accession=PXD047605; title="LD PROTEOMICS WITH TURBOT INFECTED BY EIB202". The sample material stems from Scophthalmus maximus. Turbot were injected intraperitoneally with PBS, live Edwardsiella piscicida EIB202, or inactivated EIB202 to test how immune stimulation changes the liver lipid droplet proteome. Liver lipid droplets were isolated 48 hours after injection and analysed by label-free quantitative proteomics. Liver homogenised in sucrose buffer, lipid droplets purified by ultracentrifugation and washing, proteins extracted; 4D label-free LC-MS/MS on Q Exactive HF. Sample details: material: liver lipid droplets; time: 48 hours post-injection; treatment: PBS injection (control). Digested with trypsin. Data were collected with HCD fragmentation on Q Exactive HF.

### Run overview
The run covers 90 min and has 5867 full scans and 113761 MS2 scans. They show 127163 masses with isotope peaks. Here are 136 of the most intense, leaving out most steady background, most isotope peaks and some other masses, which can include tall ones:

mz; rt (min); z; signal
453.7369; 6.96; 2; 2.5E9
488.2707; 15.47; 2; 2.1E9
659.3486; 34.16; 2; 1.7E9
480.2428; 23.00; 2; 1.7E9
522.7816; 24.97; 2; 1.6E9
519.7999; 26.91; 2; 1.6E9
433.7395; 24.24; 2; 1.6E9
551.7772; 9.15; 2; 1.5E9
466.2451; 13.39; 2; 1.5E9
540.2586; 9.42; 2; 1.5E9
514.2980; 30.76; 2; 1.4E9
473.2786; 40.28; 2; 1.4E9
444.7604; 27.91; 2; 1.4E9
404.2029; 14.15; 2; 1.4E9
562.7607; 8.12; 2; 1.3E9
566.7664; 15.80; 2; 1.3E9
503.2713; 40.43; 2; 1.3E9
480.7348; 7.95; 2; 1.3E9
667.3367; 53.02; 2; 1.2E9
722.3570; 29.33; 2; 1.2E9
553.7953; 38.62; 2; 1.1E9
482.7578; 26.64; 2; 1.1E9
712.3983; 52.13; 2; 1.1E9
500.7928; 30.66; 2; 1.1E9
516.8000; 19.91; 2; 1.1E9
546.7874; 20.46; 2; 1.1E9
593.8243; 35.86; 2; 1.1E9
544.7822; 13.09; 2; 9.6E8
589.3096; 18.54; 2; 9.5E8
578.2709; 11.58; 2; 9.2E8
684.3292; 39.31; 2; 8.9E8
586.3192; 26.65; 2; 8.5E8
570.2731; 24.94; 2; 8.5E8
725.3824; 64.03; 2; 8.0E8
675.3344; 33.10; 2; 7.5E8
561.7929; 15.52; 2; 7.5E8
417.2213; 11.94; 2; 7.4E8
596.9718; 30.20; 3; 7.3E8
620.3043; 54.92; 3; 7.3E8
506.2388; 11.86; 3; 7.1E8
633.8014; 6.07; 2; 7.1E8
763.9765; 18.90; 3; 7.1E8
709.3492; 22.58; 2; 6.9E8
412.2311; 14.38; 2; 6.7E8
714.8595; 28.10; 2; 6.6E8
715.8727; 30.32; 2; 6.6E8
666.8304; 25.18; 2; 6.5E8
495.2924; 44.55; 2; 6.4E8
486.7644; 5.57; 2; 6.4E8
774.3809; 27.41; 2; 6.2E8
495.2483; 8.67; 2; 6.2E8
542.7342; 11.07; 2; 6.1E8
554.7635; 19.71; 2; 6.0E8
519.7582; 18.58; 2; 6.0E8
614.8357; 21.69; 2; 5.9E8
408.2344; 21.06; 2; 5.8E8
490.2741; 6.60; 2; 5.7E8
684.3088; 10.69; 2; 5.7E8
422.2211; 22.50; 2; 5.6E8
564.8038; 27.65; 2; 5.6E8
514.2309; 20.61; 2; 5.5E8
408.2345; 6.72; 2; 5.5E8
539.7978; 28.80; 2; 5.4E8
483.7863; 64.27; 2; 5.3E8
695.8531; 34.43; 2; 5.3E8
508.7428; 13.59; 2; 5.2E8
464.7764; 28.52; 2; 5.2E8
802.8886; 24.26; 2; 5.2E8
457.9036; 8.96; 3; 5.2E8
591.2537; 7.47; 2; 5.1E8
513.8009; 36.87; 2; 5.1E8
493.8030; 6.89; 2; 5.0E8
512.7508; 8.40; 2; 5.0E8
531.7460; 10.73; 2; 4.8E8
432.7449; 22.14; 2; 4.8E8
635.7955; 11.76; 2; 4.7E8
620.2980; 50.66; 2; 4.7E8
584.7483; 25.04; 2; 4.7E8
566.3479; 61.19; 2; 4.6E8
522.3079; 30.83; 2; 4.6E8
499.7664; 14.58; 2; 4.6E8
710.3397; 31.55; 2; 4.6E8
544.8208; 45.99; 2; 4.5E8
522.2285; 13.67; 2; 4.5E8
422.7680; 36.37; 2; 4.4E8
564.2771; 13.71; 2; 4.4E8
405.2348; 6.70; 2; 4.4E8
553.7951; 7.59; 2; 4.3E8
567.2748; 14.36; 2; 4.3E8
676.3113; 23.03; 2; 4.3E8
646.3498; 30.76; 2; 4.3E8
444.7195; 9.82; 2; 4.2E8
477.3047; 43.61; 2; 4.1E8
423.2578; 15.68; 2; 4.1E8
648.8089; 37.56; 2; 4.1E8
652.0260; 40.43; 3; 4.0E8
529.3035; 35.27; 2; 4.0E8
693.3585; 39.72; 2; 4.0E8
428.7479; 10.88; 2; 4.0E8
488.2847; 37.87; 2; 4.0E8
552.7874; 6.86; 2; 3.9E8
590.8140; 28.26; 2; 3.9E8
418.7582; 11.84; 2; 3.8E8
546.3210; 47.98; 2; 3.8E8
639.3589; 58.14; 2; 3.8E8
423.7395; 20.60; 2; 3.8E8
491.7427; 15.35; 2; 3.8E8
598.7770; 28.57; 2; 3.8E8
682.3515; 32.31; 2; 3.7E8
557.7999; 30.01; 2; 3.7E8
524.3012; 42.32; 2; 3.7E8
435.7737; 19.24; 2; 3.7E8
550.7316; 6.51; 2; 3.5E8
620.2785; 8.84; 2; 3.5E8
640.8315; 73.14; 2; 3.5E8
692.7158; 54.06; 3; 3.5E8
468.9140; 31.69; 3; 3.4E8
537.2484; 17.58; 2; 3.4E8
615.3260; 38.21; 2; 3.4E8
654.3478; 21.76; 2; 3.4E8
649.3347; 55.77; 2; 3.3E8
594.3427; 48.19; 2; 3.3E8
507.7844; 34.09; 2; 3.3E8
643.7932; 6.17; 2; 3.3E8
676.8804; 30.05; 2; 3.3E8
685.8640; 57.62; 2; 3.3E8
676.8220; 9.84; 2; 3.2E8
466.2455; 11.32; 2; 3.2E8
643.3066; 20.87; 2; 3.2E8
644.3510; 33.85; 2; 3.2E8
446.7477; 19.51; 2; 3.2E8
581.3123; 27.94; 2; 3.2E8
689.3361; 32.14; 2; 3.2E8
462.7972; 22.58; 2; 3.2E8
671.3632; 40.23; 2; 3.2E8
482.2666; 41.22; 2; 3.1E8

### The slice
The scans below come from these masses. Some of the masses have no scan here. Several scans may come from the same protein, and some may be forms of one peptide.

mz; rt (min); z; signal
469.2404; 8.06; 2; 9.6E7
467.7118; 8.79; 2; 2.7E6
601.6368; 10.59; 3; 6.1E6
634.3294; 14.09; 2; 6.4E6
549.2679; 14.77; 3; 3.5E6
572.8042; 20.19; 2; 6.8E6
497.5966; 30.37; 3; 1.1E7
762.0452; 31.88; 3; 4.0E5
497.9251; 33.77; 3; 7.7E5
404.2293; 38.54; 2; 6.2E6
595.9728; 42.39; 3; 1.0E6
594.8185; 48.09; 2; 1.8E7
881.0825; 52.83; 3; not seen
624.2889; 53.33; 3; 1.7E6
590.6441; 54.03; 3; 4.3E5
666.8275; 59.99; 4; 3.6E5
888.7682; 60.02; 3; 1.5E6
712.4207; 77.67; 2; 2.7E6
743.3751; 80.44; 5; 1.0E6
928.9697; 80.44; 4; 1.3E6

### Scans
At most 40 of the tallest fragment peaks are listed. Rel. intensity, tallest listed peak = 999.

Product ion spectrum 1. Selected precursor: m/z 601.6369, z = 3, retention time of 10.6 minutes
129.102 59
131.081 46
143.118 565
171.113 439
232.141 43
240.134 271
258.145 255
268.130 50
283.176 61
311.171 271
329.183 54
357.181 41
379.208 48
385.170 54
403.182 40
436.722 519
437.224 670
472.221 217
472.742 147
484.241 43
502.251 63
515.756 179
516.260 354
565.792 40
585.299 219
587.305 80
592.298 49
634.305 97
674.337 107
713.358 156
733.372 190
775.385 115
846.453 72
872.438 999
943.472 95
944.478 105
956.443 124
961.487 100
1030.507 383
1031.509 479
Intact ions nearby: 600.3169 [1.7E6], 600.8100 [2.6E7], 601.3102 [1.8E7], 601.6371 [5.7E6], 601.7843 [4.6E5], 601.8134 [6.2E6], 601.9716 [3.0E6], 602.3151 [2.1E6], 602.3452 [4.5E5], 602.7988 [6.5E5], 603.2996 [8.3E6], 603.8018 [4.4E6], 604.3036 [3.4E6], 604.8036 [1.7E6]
Best hit: RADEIQQDIVDDKEK as its M+1 isotope
Probability correct: 99%
Protein: alpha-1,2-Mannosidase (man1a1, A0A8D3DK33)
Ions assigned:
y1-H2O 129.102
y2-H2O 258.145
b6(2+) 357.181
y4-NH3 502.251
b5 585.299
y5 634.305
b6 713.358
y6 733.372
y7 846.453
y8-H2O 943.472
y8-H2O isotope 944.478
b8 956.443
y8 961.487

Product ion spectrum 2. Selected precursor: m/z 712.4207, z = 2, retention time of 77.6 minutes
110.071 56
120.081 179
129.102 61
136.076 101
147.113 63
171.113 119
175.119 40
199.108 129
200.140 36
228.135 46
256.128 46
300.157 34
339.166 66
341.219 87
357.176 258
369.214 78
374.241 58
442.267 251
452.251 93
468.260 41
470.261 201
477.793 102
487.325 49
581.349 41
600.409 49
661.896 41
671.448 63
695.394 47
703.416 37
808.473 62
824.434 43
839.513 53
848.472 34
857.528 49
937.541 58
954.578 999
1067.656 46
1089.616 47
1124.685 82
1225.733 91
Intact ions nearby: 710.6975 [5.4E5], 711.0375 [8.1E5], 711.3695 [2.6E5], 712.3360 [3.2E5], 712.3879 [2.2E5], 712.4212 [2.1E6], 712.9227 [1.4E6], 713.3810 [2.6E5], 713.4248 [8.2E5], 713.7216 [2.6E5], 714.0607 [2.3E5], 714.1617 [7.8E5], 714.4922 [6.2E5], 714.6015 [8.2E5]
Best hit: TPTGIPWALLNLK
Probability correct: 99%
Protein: alpha-1,2-Mannosidase (man1a1, A0A8D3DK33)
Ions assigned:
y1-H2O 129.102
y1 147.113
a2 171.113
b2 199.108
internal LN-CO 200.140
internal LN 228.135
internal PTG 256.128
b3 300.157
b4-H2O 339.166
internal LLN 341.219
b4 357.176
internal PTGI 369.214
y3 374.241
a5 442.267
b5-H2O 452.251
internal IPWA 468.260
b5 470.261
y8(2+) 477.793
y4 487.325
internal PWALL 581.349
y5 600.409
y12(2+) 661.896
y6 671.448
precursor-H2O(2+) 703.416
b8 824.434
y7 857.528
y8 954.578
y9 1067.656
y10 1124.685
y11 1225.733

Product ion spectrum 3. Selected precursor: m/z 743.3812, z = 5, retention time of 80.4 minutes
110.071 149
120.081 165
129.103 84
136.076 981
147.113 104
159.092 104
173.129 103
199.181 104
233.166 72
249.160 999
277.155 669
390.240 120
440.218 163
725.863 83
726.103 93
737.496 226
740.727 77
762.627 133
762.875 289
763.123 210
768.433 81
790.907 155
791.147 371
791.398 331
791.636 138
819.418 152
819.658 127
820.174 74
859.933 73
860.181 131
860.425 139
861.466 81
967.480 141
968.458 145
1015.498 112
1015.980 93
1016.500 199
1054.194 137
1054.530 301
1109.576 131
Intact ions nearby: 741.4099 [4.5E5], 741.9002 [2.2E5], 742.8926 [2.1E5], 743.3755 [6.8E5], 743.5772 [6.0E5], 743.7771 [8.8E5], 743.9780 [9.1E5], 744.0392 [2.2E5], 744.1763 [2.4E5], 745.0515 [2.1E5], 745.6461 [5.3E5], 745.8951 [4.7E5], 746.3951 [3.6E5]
Best hit: YLYLLFSDDDHLPFDHWVFNTEAHPLPVIAK
Probability correct: 90%
Protein: alpha-1,2-Mannosidase (man1a1, A0A8D3DK33)
Ions assigned:
H immonium 110.071
F immonium 120.081
y1-H2O 129.103
Y immonium 136.076
y1 147.113
W immonium 159.092
a2 249.160
b2 277.155
internal LYL 390.240
b3 440.218
y7 737.496
y14(2+) 768.433
y15(2+) 861.466
y25(3+) 967.480
b8 1015.498
y26(3+) 1016.500
y27(3+) 1054.194
y27(3+) isotope 1054.530
y19(2+) 1109.576

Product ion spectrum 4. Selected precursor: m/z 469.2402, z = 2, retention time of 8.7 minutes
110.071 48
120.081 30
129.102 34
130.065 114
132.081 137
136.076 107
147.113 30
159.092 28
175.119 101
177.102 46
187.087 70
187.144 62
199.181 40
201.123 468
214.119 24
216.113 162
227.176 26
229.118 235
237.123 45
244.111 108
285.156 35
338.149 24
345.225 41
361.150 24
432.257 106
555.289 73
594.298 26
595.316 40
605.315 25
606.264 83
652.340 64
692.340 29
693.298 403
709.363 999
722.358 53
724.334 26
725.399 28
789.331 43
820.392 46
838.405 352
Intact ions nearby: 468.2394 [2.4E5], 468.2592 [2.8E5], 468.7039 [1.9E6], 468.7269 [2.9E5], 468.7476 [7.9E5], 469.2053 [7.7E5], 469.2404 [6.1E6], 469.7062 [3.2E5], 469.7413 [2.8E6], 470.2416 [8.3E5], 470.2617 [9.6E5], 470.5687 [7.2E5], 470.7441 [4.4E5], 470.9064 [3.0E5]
Best hit: VEGGYSGIR
Probability correct: 99%
Protein: alpha-1,2-Mannosidase (man1a1, A0A8D3DK33)
Ions assigned:
Y immonium 136.076
y1 175.119
a2 201.123
b2 229.118
y3 345.225
y4 432.257
y5 595.316
y6 652.340
y7-NH3 692.340
y7 709.363
y8-H2O 820.392
y8 838.405

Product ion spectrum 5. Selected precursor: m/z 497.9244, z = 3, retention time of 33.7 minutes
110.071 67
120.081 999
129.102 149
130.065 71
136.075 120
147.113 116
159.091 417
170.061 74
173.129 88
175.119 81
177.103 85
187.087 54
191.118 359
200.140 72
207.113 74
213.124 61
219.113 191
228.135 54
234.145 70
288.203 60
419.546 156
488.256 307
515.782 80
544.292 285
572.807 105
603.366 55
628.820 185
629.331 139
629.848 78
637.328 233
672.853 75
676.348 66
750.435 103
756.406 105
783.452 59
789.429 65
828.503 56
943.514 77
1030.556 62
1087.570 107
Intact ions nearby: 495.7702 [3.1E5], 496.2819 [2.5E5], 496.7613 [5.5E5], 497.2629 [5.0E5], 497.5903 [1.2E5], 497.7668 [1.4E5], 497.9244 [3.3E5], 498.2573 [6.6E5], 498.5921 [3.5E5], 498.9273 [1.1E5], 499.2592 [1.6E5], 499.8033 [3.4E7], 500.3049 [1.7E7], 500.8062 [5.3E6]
Best hit: FAWGSN[+0.9840]ELRPVSK
Probability correct: 98%
Protein: alpha-1,2-Mannosidase (man1a1, A0A8D3DK33)
Ions assigned:
F immonium 120.081
y1-H2O 129.102
y1 147.113
W immonium 159.091
a2 191.118
b2 219.113
y2 234.145
y9(2+) 515.782
y10(2+) 544.292
y11-NH3(2+) 628.820
y11(2+) 637.328
y12(2+) 672.853
y7 828.503
y8 943.514
y9 1030.556
y10 1087.570

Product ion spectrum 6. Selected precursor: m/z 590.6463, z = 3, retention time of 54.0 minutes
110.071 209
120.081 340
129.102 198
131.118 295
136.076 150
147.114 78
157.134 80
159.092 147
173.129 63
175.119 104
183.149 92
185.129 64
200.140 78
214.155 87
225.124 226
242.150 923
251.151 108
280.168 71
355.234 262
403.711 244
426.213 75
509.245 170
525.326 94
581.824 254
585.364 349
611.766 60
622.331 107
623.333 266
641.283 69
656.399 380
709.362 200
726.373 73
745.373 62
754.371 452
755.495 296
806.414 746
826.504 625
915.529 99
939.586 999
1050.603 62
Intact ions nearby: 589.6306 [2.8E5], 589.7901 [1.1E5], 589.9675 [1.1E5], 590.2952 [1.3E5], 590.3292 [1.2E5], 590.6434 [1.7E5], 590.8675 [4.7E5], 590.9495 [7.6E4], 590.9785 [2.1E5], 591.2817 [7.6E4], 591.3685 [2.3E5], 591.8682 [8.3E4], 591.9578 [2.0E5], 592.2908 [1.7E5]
Best hit: IHC[+57.0215]VLMPIPSLGYNR
Probability correct: 99%
Protein: Protein YIPF (YIPF4, A0A8D3B2W4)
Ions assigned:
H immonium 110.071
Y immonium 136.076
y1 175.119
b2 251.151
y7(2+) 403.711
b7(2+) 426.213
y4 509.245
y5 622.331
b5 623.333
y6 709.362
a6 726.373
b6 754.371
y7 806.414
Probable second peptide in the scan: LQLAVAPLVEK/2 at m/z 590.87, with y1 147.114, b2 242.150, b3 355.234, y5 585.364, y6 656.399, y8 826.504, y9 939.586

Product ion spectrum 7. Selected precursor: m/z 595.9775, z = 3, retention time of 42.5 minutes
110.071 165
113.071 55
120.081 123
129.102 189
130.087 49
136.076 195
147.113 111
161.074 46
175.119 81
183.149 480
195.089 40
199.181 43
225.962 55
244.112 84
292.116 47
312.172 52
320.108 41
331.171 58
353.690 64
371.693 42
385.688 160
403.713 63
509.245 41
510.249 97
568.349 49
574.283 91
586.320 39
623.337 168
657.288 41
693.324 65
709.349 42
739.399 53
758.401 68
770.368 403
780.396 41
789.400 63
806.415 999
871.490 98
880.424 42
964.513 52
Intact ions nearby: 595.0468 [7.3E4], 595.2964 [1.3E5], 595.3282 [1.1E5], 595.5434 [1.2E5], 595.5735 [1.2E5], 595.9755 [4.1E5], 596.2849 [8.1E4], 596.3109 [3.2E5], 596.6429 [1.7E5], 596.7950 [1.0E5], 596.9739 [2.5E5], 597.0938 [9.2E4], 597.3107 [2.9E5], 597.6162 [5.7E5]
Compared with scan 6, this peptide measures about 15.99 Da heavier. Recurring here: that scan's b5, y1, y4, y7 and y7(2+). Shifted by that mass: scan 6's b6 to 770.368.
Best hit: IHC[+57.0215]VLM[+15.9949]PIPSLGYNR
Probability correct: 90%
Protein: Protein YIPF (YIPF4, A0A8D3B2W4)
Ions assigned:
H immonium 110.071
Y immonium 136.076
y1 175.119
b5(2+) 312.172
b6(2+) 385.688
y7(2+) 403.713
y4 509.245
b4 510.249
b5 623.337
b6 770.368
y7 806.415

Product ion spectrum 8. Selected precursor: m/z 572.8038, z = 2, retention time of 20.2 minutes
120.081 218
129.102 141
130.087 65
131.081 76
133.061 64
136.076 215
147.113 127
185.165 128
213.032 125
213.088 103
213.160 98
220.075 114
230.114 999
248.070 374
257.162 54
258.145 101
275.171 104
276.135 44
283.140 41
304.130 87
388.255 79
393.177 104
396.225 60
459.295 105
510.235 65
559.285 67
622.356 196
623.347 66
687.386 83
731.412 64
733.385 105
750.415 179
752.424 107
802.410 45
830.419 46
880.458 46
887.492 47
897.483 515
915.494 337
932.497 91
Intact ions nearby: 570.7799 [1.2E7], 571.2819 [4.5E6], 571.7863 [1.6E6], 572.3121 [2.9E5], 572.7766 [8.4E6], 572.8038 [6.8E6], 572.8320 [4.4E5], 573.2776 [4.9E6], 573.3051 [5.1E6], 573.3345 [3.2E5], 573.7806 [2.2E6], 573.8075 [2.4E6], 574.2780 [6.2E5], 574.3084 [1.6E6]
Best hit: LDKPQGLYPN
Probability correct: 50%
Protein: alpha-1,2-Mannosidase (man1a1, A0A8D3DK33), if the peptide is right
Ions assigned:
y1 133.061
Y immonium 136.076
y2-NH3 213.088
y2 230.114
internal PQG 283.140
y3 393.177
internal PQGL 396.225
internal PQGLY 559.285
b7 752.424
b8-H2O 897.483
b8 915.494

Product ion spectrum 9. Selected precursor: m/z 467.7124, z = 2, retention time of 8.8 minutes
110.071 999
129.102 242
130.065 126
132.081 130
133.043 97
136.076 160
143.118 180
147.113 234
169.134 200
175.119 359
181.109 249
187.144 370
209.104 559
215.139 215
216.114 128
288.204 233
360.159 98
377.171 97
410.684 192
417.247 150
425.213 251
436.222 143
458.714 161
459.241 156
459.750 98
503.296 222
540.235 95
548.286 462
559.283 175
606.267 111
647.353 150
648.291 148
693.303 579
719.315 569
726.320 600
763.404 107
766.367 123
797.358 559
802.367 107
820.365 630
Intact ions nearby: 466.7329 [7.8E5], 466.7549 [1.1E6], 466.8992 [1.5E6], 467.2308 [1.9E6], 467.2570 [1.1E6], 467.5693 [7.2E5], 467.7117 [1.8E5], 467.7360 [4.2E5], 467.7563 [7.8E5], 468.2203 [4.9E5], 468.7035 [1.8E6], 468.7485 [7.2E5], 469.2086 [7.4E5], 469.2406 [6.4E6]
Best hit: HAWDSYR
Probability correct: 99%
Protein: alpha-1,2-Mannosidase (man1a1, A0A8D3DK33)
Ions assigned:
H immonium 110.071
Y immonium 136.076
y1 175.119
a2 181.109
b2 209.104
b3-H2O 377.171
y3 425.213
y5 726.320
y6 797.358

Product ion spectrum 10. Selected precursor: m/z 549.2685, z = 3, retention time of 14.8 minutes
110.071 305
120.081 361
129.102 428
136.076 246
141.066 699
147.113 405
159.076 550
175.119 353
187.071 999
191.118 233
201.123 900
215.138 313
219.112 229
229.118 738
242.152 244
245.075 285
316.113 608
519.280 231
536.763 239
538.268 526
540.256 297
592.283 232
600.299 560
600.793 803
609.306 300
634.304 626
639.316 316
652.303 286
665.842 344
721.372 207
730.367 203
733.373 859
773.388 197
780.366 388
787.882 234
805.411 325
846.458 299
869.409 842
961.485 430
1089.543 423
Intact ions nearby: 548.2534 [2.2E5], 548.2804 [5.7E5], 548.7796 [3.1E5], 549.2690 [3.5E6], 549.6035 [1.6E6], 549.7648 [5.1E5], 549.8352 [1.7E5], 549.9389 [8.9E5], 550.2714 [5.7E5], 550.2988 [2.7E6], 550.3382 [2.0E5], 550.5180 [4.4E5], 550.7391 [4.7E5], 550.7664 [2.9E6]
Best hit: ADEIQQDIVDDKEK
Probability correct: 99%
Protein: alpha-1,2-Mannosidase (man1a1, A0A8D3DK33)
Ions assigned:
y1-H2O 129.102
y1 147.113
a2 159.076
b2 187.071
internal DI-CO 201.123
internal DI 229.118
internal IQ 242.152
internal DE 245.075
b3 316.113
y4 519.280
y9-NH3(2+) 536.763
y10-H2O(2+) 600.299
y10-NH3(2+) 600.793
y10(2+) 609.306
y5 634.304
y11(2+) 665.842
y12(2+) 730.367
y6 733.373
y13(2+) 787.882
y7 846.458
y8 961.485
y9 1089.543

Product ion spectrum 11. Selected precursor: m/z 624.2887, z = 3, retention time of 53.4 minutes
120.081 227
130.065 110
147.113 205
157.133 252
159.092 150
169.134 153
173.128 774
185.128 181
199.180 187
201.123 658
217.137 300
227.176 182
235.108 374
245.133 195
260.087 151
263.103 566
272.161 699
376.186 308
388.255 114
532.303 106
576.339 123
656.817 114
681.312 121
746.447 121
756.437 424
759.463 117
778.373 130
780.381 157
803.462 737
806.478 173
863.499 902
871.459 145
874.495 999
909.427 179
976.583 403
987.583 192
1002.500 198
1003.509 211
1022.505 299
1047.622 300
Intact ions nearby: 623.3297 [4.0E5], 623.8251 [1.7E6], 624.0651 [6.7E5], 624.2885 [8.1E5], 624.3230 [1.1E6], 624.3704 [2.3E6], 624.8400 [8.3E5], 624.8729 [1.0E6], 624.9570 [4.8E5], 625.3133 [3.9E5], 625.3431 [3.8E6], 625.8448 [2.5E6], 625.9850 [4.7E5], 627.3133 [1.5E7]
Best hit: EWGWEAVQALEQHC[+57.0215]K
Probability correct: 60%
Protein: alpha-1,2-Mannosidase (man1a1, A0A8D3DK33), if the peptide is right
Ions assigned:
y1 147.113
W immonium 159.092
y11(2+) 656.817
y13(2+) 778.373
Probable second peptide in the scan: SLALGGTFIIQK/2 at m/z 624.37, with b2 201.123, b3 272.161, y3 388.255, y7 806.478, y8 863.499, y9 976.583, y10 1047.622

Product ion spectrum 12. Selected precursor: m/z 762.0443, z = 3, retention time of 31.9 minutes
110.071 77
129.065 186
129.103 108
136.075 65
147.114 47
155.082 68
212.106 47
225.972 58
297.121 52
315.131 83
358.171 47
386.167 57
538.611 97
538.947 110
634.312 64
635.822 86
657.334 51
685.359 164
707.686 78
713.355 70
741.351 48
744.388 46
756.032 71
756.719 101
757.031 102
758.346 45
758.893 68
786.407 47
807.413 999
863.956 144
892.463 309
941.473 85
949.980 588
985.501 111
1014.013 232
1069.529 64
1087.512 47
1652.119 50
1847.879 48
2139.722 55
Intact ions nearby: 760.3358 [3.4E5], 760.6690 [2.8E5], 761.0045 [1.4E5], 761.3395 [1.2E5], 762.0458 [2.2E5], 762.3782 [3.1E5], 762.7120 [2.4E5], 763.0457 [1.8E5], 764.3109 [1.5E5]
Best hit: GAEGAN[+0.9840]GLPFVEYHRPPGTTGR
Probability correct: 90%
Protein: alpha-1,2-Mannosidase (man1a1, A0A8D3DK33)
Ions assigned:
H immonium 110.071
b2 129.065
Y immonium 136.075
internal PG 155.082
b4-H2O 297.121
b4 315.131
a5 358.171
b5 386.167
y11(2+) 635.822
y7 685.359
precursor-H2O(3+) 756.032
y13(2+) 758.893
y14(2+) 807.413
y15(2+) 863.956
y16(2+) 892.463
y17-NH3(2+) 941.473
y17(2+) 949.980
y18(2+) 985.501
y19(2+) 1014.013
y20-H2O(2+) 1069.529

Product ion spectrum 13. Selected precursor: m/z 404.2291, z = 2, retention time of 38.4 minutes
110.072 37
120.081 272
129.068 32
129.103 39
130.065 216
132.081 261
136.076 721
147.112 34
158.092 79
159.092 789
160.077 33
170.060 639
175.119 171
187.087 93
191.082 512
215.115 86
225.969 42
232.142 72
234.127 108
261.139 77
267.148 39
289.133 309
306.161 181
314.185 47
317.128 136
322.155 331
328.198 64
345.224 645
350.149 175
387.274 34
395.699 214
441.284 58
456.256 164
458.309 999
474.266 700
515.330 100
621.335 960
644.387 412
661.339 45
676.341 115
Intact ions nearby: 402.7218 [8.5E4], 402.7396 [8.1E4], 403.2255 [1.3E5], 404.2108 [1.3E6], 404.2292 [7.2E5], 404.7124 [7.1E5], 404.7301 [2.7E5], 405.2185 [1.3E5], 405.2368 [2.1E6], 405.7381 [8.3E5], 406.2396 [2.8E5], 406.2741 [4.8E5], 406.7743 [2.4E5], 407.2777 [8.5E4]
Best hit: unidentified

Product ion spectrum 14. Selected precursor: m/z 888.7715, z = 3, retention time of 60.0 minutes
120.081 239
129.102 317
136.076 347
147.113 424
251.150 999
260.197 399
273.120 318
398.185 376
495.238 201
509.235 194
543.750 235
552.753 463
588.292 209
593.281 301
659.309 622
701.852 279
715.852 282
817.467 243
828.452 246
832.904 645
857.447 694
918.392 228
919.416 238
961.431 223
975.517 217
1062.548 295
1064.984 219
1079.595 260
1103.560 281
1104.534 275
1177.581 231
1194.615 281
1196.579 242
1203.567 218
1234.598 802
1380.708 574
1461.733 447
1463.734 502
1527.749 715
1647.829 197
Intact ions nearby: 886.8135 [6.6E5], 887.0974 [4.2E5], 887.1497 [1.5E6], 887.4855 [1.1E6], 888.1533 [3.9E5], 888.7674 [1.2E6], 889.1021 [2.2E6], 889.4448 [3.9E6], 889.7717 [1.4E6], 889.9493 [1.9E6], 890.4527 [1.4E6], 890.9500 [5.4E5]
Best hit: SGQWGQHHVSVGGLGDSFYEYLLK
Probability correct: 99%
Protein: alpha-1,2-Mannosidase (man1a1, A0A8D3DK33)
Ions assigned:
F immonium 120.081
y1-H2O 129.102
Y immonium 136.076
y1 147.113
y2 260.197
b3 273.120
b9(2+) 509.235
b10-H2O(2+) 543.750
b10(2+) 552.753
b11-H2O(2+) 593.281
b13(2+) 659.309
b14(2+) 715.852
y6 828.452
b8 918.392
y7 975.517
y8 1062.548
b20(2+) 1064.984
y20(2+) 1103.560
y9 1177.581
y21(2+) 1196.579
b11 1203.567
y10 1234.598
y13 1461.733
y15 1647.829

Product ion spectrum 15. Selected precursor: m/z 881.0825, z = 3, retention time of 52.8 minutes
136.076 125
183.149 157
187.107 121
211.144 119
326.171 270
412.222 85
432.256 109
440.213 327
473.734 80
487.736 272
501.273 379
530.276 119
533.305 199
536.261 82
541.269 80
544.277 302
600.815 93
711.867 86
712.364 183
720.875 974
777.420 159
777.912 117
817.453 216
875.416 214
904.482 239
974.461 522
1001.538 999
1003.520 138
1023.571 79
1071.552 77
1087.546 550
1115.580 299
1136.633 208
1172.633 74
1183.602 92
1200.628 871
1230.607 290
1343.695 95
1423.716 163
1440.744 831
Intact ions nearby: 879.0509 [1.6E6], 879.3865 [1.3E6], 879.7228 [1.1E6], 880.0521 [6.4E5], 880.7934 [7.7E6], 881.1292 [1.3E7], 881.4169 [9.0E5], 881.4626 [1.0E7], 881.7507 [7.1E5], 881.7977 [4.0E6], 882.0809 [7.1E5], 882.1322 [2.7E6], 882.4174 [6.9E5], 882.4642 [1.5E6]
Best hit: DVYASTPNHDDVQQSFYLAETLK
Probability correct: 60%
Also possible: TLFFC[+57.0215]C[+57.0215]C[+57.0215]FKSIGSSDRALGC[+57.0215]VR (10%)
Protein: alpha-1,2-Mannosidase (man1a1, A0A8D3DK33), if the peptide is right
Ions assigned under the best match:
Y immonium 136.076
a2 187.107
precursor-NH3(3+) 875.416
y9 1071.552
Probable second peptide in the scan: M[+15.9949]GLANKDEVLLPLDNPSGNITGTVR/3 at m/z 880.79, with y4 432.256, y5 533.305, y8 817.453, y9 904.482, b9 974.461, y10 1001.538, b10 1087.546, y11 1115.580, b11 1200.628, y12 1230.607, y13 1343.695, y14 1440.744

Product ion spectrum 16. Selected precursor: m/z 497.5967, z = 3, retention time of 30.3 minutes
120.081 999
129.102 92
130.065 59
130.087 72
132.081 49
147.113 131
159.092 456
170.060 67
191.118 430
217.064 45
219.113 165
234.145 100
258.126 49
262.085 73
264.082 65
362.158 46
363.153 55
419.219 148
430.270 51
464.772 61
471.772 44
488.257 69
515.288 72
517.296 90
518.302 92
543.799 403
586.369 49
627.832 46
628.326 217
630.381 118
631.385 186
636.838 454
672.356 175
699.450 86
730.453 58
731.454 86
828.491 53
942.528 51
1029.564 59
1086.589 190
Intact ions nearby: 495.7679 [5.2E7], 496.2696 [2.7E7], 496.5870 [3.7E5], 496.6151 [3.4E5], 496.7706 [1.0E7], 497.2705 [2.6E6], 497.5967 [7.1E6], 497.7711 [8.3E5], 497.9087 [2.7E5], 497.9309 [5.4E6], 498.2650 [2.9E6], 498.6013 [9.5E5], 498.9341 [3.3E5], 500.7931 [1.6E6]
Compared with scan 5, the neutral mass is about 0.98 Da lighter. Shared peaks include that scan's b2, y1, y2 and y7. Moved by the same mass, divided by the ion's charge: scan 5's y8 to 942.528, y9 to 1029.564, y9(2+) to 515.288, y10 to 1086.589, y10(2+) to 543.799.
Best hit: FAWGSNELRPVSK
Probability correct: 99%
Protein: alpha-1,2-Mannosidase (man1a1, A0A8D3DK33)
Ions assigned:
F immonium 120.081
y1-H2O 129.102
y1-NH3 130.087
y1 147.113
W immonium 159.092
a2 191.118
b2 219.113
y2 234.145
internal AW 258.126
y4 430.270
y8(2+) 471.772
y9(2+) 515.288
y10(2+) 543.799
y5 586.369
y11-H2O(2+) 627.832
y11-NH3(2+) 628.326
y11(2+) 636.838
y12(2+) 672.356
y6 699.450
y7 828.491
y8 942.528
y9 1029.564
y10 1086.589

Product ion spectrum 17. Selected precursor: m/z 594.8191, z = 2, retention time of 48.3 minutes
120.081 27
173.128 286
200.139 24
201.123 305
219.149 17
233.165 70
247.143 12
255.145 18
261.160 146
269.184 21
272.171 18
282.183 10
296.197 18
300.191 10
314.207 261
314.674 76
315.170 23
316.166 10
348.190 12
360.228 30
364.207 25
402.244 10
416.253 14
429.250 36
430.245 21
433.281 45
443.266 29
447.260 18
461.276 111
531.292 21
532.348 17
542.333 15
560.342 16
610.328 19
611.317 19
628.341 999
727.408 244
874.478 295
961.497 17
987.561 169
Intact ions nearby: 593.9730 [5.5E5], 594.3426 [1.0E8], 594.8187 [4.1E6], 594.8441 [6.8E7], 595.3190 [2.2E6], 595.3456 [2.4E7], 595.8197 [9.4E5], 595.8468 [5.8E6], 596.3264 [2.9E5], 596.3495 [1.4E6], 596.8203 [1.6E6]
Best hit: unknown
Several fragments fit a peptide of similar m/z: SILFVPTSAPR/2 at m/z 594.34, with b2 201.123, y2 272.171, b3 314.207, b4 461.276, y5 531.292, b5 560.342, y6 628.341, y7 727.408, y8 874.478, y9 987.561

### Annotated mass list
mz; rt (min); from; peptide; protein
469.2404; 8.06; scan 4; VEGGYSGIR; man1a1
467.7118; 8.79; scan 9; HAWDSYR; man1a1
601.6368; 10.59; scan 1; RADEIQQDIVDDKEK as its M+1 isotope; man1a1
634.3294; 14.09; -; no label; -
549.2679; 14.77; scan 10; ADEIQQDIVDDKEK; man1a1
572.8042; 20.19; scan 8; LDKPQGLYPN (uncertain); man1a1, if the peptide is right
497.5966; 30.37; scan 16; FAWGSNELRPVSK; man1a1
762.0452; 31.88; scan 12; GAEGAN[+0.9840]GLPFVEYHRPPGTTGR; man1a1
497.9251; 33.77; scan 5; FAWGSN[+0.9840]ELRPVSK; man1a1
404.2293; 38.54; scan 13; no label; -
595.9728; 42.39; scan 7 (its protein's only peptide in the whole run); IHC[+57.0215]VLM[+15.9949]PIPSLGYNR; YIPF4 (rests on one peptide)
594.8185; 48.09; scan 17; no label; -
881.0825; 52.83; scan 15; DVYASTPNHDDVQQSFYLAETLK (uncertain); man1a1, if the peptide is right
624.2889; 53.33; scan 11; EWGWEAVQALEQHC[+57.0215]K (uncertain); man1a1, if the peptide is right
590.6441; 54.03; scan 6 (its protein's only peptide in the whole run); IHC[+57.0215]VLMPIPSLGYNR; YIPF4 (rests on one peptide)
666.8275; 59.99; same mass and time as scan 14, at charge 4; SGQWGQHHVSVGGLGDSFYEYLLK; man1a1
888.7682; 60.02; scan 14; SGQWGQHHVSVGGLGDSFYEYLLK; man1a1
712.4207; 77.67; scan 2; TPTGIPWALLNLK; man1a1
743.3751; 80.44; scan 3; YLYLLFSDDDHLPFDHWVFNTEAHPLPVIAK; man1a1
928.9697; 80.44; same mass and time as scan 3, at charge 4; YLYLLFSDDDHLPFDHWVFNTEAHPLPVIAK; man1a1

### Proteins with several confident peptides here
- Scans 1, 2, 3, 4, 5, 9, 10, 12, 14 and 16: 9 peptides of alpha-1,2-Mannosidase (man1a1, A0A8D3DK33). These scans cover residues 212-226, 235-256, 276-282, 284-296, 389-401, 469-492, 652-660 and 684-714 of its 724 residues. Scans 8, 11 and 15 may belong here too.